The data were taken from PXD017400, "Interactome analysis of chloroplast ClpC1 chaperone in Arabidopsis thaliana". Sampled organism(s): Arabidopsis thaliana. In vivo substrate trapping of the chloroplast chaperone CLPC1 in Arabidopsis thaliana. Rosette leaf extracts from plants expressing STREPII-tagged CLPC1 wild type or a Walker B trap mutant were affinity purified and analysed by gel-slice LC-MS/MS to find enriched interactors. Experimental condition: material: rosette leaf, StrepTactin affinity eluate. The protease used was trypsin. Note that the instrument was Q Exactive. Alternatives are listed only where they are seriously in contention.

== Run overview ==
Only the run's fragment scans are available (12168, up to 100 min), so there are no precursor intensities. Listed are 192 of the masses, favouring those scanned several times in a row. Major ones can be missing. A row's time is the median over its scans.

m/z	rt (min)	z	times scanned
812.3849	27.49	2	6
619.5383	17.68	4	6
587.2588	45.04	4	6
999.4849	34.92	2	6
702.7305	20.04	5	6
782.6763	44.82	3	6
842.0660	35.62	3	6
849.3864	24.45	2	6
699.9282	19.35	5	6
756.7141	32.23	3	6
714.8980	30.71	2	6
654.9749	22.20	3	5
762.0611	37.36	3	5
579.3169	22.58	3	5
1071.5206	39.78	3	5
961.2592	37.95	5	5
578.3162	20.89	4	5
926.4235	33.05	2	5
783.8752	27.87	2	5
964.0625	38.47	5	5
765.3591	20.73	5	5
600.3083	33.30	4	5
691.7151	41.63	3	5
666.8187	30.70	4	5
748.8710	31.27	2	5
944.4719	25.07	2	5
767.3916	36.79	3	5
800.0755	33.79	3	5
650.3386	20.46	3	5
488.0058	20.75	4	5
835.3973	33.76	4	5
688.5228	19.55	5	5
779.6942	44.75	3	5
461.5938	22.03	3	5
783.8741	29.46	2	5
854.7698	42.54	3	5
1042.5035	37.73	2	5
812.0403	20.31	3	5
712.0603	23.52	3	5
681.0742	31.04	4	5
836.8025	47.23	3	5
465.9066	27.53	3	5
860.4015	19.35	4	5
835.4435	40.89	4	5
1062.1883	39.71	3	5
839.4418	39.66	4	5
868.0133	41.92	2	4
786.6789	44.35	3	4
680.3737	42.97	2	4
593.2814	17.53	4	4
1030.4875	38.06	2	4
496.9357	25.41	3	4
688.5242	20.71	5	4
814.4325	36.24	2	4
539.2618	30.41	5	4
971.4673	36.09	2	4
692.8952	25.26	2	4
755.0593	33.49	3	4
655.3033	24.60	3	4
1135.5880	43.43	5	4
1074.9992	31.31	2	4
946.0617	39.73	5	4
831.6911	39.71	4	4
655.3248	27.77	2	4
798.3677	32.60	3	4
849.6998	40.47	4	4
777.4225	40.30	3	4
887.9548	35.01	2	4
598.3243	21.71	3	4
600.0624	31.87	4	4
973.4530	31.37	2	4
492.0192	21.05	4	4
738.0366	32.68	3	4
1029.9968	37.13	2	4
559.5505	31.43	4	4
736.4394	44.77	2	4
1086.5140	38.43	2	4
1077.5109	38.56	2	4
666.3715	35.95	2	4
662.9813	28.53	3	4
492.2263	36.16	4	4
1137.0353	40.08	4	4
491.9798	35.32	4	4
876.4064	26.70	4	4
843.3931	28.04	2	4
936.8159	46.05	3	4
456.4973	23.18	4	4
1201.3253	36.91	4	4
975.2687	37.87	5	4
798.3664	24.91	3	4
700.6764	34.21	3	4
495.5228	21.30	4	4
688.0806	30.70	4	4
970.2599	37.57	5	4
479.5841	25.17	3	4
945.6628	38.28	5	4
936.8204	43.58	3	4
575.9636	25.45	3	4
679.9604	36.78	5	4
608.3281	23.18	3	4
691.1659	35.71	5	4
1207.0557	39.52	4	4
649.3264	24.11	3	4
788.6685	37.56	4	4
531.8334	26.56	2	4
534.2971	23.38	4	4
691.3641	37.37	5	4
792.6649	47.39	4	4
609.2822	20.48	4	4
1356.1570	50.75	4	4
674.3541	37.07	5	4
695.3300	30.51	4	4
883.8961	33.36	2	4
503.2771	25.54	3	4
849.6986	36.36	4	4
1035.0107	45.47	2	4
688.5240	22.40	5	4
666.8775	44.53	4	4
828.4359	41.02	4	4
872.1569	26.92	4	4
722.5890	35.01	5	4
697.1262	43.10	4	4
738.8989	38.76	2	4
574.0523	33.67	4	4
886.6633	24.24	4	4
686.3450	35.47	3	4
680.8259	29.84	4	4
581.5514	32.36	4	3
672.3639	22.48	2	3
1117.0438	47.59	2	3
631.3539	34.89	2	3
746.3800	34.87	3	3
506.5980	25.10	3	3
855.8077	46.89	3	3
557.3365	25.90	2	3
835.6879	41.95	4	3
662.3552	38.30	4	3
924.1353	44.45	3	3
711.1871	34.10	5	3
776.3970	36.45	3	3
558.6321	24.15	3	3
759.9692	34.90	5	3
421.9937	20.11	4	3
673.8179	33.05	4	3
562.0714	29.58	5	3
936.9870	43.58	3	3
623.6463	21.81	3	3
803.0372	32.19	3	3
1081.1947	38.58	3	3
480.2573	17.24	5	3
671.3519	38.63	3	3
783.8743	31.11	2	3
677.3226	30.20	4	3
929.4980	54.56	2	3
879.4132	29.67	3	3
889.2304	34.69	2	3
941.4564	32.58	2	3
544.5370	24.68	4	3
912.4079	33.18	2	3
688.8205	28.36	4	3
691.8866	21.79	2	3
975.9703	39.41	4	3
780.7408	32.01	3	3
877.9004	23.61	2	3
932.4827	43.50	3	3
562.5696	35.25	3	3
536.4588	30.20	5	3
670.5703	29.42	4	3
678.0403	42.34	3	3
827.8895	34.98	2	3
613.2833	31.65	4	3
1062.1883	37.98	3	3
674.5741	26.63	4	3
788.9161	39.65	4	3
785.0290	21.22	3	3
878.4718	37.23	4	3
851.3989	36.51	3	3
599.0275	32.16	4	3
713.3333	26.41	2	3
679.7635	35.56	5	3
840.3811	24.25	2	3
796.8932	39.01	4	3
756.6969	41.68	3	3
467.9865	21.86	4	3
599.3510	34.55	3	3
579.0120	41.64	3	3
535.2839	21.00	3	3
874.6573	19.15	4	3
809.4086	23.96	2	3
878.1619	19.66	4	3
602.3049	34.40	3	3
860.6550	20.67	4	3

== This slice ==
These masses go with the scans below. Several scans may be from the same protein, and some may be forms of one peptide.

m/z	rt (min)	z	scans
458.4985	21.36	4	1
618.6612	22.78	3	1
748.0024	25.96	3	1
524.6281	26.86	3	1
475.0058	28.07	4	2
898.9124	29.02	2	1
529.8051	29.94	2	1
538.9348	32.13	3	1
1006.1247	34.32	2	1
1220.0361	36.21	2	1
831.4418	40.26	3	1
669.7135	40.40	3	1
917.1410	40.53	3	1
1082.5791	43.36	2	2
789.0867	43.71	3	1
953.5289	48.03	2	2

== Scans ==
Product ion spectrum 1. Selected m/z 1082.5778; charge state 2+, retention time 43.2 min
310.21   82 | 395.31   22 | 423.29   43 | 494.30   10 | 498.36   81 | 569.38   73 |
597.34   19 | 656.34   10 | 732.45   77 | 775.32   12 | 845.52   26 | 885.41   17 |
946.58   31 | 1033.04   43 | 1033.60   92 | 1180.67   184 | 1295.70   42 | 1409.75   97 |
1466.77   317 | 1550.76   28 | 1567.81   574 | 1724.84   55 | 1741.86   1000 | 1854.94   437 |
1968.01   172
Proposed peptide: VPIIC(pam)TGNDFSTLYAPLIR
Reliability: high
Competing matches: none close
Source protein: Ribulose bisphosphate carboxylase/oxygenase activase, chloroplastic (RCA, P10896)
Annotation: b3 310.21; b4 423.29; y5 569.38; b5 597.34; int PIIC(pam)TG 656.34; y6 732.45; y7 845.52; y8 946.58; y18^2 1033.04; y9 1033.60; y10 1180.67; y11 1295.70; y12 1409.75; y13 1466.77; y14-17 1550.76; y14 1567.81; y15-17 1724.84; y15 1741.86; y16 1854.94; y17 1968.01

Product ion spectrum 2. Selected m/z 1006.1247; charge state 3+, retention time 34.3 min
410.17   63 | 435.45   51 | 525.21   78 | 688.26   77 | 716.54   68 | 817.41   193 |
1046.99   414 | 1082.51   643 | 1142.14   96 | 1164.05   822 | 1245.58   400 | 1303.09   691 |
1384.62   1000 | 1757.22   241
Proposed peptide: M(ox)VYDYYASGAEDQWTLQENRNAFAR via the M+2 peak
Reliability: high
Competing matches: none close
Source protein: Glycolate oxidase 1 (GLO1, Q9LRR9) (or a close relative)
Annotation: b3 410.17; b4 525.21; b5 688.26; y13^2 817.41; y18^2 1046.99; y19^2 1082.51; y20^2 1164.05; y21^2 1245.58; y22^2 1303.09; y23^2 1384.62

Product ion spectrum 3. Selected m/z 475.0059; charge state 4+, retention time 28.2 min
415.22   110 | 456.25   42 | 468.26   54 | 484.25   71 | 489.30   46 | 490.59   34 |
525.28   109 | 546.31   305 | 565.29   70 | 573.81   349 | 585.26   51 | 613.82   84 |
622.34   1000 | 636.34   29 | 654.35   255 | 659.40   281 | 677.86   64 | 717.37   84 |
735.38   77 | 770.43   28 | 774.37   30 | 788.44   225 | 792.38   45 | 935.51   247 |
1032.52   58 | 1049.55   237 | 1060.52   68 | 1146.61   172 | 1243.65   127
Proposed peptide: GIEKPEPPNFEIGWKR
Reliability: very high
Competing matches: none close
Source protein: Protein CHLORORESPIRATORY REDUCTION 41, chloroplastic (CRR41, Q9C685)
Annotation: y10^3 415.22; y7^2 468.26; y3 489.30; y12^3 490.59; y8^2 525.28; y4 546.31; y9-17^2 565.29; y9^2 573.81; y10-17^2 613.82; y10^2 622.34; b6-18 636.34; b6 654.35; y5 659.40; y11-18^2 677.86; y12^2 735.38; y6-18 770.43; y6 788.44; y7 935.51; y8-17 1032.52; y8 1049.55; y9 1146.61; y10 1243.65

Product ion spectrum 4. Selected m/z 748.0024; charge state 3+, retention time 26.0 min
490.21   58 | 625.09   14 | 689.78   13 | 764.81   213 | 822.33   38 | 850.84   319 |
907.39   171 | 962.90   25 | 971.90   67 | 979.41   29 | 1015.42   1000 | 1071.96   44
Proposed peptide: VISELGDSAFEDQC(cam)GR(me)C(cam)ER
Reliability: low
Competing matches: VISELGDSAFEDQC(cam)GRC(cam)E(me)R - very low; VISELGDSAFEDQC(cam)GRC(cam)ER(me) - very low
Same sequence; the site is what is uncertain.
Source protein: Beta carbonic anhydrase 1, chloroplastic (BCA1, P27140)
Annotation (top candidate): y7^2 490.21; y12^2 764.81; y13^2 822.33; y14^2 850.84; y15^2 907.39; y16-18^2 962.90; y16^2 971.90; y7 979.41; y17^2 1015.42; y18^2 1071.96

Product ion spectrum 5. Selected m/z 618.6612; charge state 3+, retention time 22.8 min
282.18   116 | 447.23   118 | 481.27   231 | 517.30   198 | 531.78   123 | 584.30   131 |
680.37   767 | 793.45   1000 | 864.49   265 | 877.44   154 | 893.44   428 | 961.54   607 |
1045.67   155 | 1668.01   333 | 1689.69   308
Proposed peptide: KEKYETNPALYGELAK
Reliability: high
Competing matches: none close
Source protein: Beta carbonic anhydrase 1, chloroplastic (BCA1, P27140) (or a close relative)
Annotation: int PAL 282.18; b7^2 447.23; y9^2 481.27; y5 517.30; y6 680.37; y7 793.45; y8 864.49; b7 893.44; y9 961.54

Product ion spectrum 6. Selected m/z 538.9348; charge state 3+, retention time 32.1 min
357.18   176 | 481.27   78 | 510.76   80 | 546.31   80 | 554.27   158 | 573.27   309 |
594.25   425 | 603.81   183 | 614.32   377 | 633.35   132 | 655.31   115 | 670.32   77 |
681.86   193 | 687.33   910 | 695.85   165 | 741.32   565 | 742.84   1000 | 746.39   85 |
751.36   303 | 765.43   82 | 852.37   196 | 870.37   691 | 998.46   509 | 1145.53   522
Proposed peptide: LQDLFKEFGC(cam)E(me)SK
Reliability: moderate
Competing matches: LQDLFKEFGC(cam)ESK(me) - very low
Same sequence; the site is what is uncertain.
Source protein: Probable ribose-5-phosphate isomerase 3, chloroplastic (RPI3, Q9S726)
Annotation (top candidate): b3 357.18; y9^2 573.27; y5 594.25; y11^2 687.33; y6 741.32; y12-17^2 742.84; y12^2 751.36; y7-18 852.37; y7 870.37; y8 998.46; y9 1145.53

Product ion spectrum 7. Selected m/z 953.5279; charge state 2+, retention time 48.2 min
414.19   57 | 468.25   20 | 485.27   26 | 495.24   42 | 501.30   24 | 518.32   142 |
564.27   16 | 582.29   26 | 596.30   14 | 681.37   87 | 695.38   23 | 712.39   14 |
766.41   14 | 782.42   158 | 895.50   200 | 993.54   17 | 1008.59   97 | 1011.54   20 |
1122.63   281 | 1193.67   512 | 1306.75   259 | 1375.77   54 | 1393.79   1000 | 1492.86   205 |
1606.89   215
Proposed peptide: EAVNVSLANLLTYPFVR
Reliability: very high
Competing matches: none close
Source protein: Beta carbonic anhydrase 1, chloroplastic (BCA1, P27140) (or a close relative)
Annotation: y4 518.32; b6-18 582.29; y5 681.37; b7-18 695.38; b8-18 766.41; y6 782.42; y7 895.50; b10-18 993.54; y8 1008.59; b10 1011.54; y9 1122.63; y10 1193.67; y11 1306.75; y12-18 1375.77; y12 1393.79; y13 1492.86; y14 1606.89

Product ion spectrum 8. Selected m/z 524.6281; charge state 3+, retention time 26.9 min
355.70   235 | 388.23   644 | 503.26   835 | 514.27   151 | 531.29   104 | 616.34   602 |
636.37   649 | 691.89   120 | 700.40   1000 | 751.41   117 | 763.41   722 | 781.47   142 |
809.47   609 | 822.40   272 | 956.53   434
Proposed peptide: ATQGRVPVFLDGGVR
Reliability: very high
Competing matches: none close
Source protein: a variant or close relative of Glycolate oxidase 1 (GLO1, Q9LRR9)
Annotation: b7^2 355.70; y4 388.23; y5 503.26; b5 514.27; y6 616.34; y12^2 636.37; y13-17^2 691.89; y13^2 700.40; y7 763.41; a8 781.47; b8 809.47; b9 956.53

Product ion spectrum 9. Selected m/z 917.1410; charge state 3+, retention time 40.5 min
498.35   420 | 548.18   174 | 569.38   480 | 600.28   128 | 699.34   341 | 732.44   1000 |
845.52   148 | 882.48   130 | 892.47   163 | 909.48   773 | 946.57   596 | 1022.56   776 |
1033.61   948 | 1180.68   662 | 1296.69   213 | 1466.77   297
Compared with scan 1, the neutral mass is about 585.26 Da heavier. Shared peaks include scan 1's y5, y6, y7, y8, y9, y10 and y13.
Proposed peptide: EENARVPIIC(cam)TGNDFSTLYAPLIR
Reliability: very high
Competing matches: none close
Source protein: Ribulose bisphosphate carboxylase/oxygenase activase, chloroplastic (RCA, P10896)
Annotation: y4 498.35; y5 569.38; b5 600.28; b6 699.34; y6 732.44; y7 845.52; b8-17 892.47; b8 909.48; y8 946.57; b9 1022.56; y9 1033.61; y10 1180.68; y13 1466.77

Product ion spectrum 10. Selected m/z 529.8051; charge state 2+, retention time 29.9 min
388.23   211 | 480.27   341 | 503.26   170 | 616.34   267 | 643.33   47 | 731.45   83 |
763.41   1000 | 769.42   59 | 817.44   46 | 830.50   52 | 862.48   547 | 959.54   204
Against scan 8, this peptide measures about 513.27 Da lighter. Shared peaks include scan 8's y4, y5, y6 and y7.
Proposed peptide: VPVFLDGGVR
Reliability: very high
Competing matches: none close
Source protein: a variant or close relative of Glycolate oxidase 1 (GLO1, Q9LRR9)
Annotation: y4 388.23; y9^2 480.27; y5 503.26; y6 616.34; y7 763.41; y8 862.48; y9 959.54

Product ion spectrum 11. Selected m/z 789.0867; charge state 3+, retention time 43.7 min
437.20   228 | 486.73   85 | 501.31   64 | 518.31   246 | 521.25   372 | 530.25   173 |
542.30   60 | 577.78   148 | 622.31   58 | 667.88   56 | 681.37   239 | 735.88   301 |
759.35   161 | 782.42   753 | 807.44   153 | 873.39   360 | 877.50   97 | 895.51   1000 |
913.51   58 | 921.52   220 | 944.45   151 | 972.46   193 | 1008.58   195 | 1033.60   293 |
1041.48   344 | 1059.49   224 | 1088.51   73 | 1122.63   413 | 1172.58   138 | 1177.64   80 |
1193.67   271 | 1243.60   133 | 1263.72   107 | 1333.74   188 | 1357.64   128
Proposed peptide: C(cam)ER(me)EAVNVSLANLLTYPFVR
Reliability: low
Competing matches: C(cam)E(me)REAVNVSLANLLTYPFVR - very low; C(cam)ERE(me)AVNVSLANLLTYPFVR - very low
Same sequence; the site is what is uncertain.
Source protein: Beta carbonic anhydrase 1, chloroplastic (BCA1, P27140) (or a close relative)
Annotation (top candidate): b7^2 437.20; b8^2 486.73; y4 518.31; b9-18^2 521.25; b9^2 530.25; b10-18^2 577.78; b11^2 622.31; y5 681.37; b13^2 735.88; b6 759.35; y6 782.42; b7 873.39; y7-18 877.50; y7 895.51; b8 972.46; y8 1008.58; b9-18 1041.48; b9 1059.49; y9 1122.63; b10 1172.58; y10 1193.67; b11 1243.60; b12 1357.64

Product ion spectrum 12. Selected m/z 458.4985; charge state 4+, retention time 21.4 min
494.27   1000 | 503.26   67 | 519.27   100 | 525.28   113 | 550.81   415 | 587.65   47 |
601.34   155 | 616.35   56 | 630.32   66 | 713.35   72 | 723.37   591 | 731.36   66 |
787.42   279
Proposed peptide: ASVKDETLSQRIEQAR
Reliability: high
Competing matches: none close
Source protein: Protein CHLORORESPIRATORY REDUCTION 41, chloroplastic (CRR41, Q9C685)
Annotation: y8^2 494.27; y4 503.26; y13^3 525.28; y9^2 550.81; y10^2 601.34; y5 616.35; b6 630.32; b7-18 713.35; y12^2 723.37; b7 731.36; y13^2 787.42

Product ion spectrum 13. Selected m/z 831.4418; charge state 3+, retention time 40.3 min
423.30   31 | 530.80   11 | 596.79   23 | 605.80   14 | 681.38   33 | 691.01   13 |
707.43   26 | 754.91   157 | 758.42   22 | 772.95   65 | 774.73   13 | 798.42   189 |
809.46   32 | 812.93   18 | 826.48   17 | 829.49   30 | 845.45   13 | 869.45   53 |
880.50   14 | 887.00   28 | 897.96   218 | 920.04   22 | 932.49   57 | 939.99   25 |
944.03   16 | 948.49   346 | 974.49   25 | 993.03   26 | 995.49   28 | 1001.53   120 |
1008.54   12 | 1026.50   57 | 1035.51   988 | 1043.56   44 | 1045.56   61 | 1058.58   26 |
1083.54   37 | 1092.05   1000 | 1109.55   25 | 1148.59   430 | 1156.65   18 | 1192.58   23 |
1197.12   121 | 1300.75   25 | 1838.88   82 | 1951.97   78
Proposed peptide: VPIIC(pam)TGNDFSTLYAPLIRDGR
Reliability: high
Competing matches: none close
Source protein: Ribulose bisphosphate carboxylase/oxygenase activase, chloroplastic (RCA, P10896)
Annotation: b4 423.30; y9^2 530.80; y12^2 681.38; y13^2 754.91; y21^3 798.42; y7-17 809.46; y7 826.48; b8 869.45; y8-17 880.50; y16^2 897.96; y17^2 948.49; y18-18^2 1026.50; y18^2 1035.51; y9-17 1043.56; y19-17^2 1083.54; y19^2 1092.05; y20^2 1148.59; y10-17 1156.65; y21^2 1197.12

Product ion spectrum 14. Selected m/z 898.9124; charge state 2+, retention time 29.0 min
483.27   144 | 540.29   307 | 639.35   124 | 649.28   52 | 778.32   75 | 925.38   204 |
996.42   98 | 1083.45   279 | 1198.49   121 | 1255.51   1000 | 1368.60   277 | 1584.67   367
Proposed peptide: no peptide assigned

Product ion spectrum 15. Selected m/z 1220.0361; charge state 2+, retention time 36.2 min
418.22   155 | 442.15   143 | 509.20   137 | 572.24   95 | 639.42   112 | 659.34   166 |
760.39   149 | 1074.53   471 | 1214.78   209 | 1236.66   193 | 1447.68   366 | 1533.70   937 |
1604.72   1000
Proposed peptide: MVYDYYASGAEDQWTLQENR
Reliability: high
Competing matches: none close
Source protein: Glycolate oxidase 1 (GLO1, Q9LRR9) (or a close relative)
Annotation: b4 509.20; y5 659.34; y6 760.39; y8 1074.53; y13 1533.70; y14 1604.72

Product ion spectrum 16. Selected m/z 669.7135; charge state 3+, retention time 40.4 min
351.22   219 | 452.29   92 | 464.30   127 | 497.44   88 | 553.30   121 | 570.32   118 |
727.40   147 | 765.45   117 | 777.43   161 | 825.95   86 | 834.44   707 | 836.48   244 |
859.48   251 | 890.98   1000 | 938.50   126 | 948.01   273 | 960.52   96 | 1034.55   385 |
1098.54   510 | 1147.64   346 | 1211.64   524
Proposed peptide: ILIDVNKIDM(ox)ATTVLGFK
Reliability: high
Competing matches: none close
Source protein: a variant or close relative of Glycolate oxidase 1 (GLO1, Q9LRR9)
Annotation: y4 464.30; y13^2 727.40; y7 765.45; y15^2 834.44; y8 836.48; y16^2 890.98; y10-64 1034.55; y10 1098.54; y11-64 1147.64; y11 1211.64

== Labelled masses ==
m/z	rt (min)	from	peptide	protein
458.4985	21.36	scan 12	ASVKDETLSQRIEQAR	CRR41
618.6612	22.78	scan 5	KEKYETNPALYGELAK	BCA1 (or a close relative)
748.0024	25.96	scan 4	VISELGDSAFEDQC(cam)GR(me)C(cam)ER (site uncertain)	BCA1
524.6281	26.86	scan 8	ATQGRVPVFLDGGVR	a variant or close relative of GLO1
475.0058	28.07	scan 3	GIEKPEPPNFEIGWKR	CRR41
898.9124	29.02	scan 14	not assigned	-
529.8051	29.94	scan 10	VPVFLDGGVR	a variant or close relative of GLO1
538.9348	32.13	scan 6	LQDLFKEFGC(cam)E(me)SK (site uncertain)	RPI3
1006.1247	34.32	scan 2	M(ox)VYDYYASGAEDQWTLQENRNAFAR via the M+2 peak	GLO1 (or a close relative)
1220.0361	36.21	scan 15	MVYDYYASGAEDQWTLQENR	GLO1 (or a close relative)
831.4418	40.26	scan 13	VPIIC(pam)TGNDFSTLYAPLIRDGR	RCA
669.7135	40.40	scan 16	ILIDVNKIDM(ox)ATTVLGFK	a variant or close relative of GLO1
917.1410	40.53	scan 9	EENARVPIIC(cam)TGNDFSTLYAPLIR	RCA
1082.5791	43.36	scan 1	VPIIC(pam)TGNDFSTLYAPLIR	RCA
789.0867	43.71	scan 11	C(cam)ER(me)EAVNVSLANLLTYPFVR (site uncertain)	BCA1 (or a close relative)
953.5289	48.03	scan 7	EAVNVSLANLLTYPFVR	BCA1 (or a close relative)

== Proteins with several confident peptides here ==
- Scans 1, 9 and 13: 3 peptides of Ribulose bisphosphate carboxylase/oxygenase activase, chloroplastic (RCA, P10896). These scans cover residues 273-299 of its 474 residues.
- Scans 2, 8, 10, 15 and 16: 5 peptides of Glycolate oxidase 1 (GLO1, Q9LRR9) or of its close relatives.
- Scans 3 and 12: 2 peptides of Protein CHLORORESPIRATORY REDUCTION 41, chloroplastic (CRR41, Q9C685). These scans cover residues 85-100 and 183-198 of its 211 residues.
- Scans 4, 5, 7 and 11: 4 peptides of Beta carbonic anhydrase 1, chloroplastic (BCA1, P27140). These scans cover residues 141-156 and 264-299 of its 347 residues. 3 of the peptides could also come from a close relative.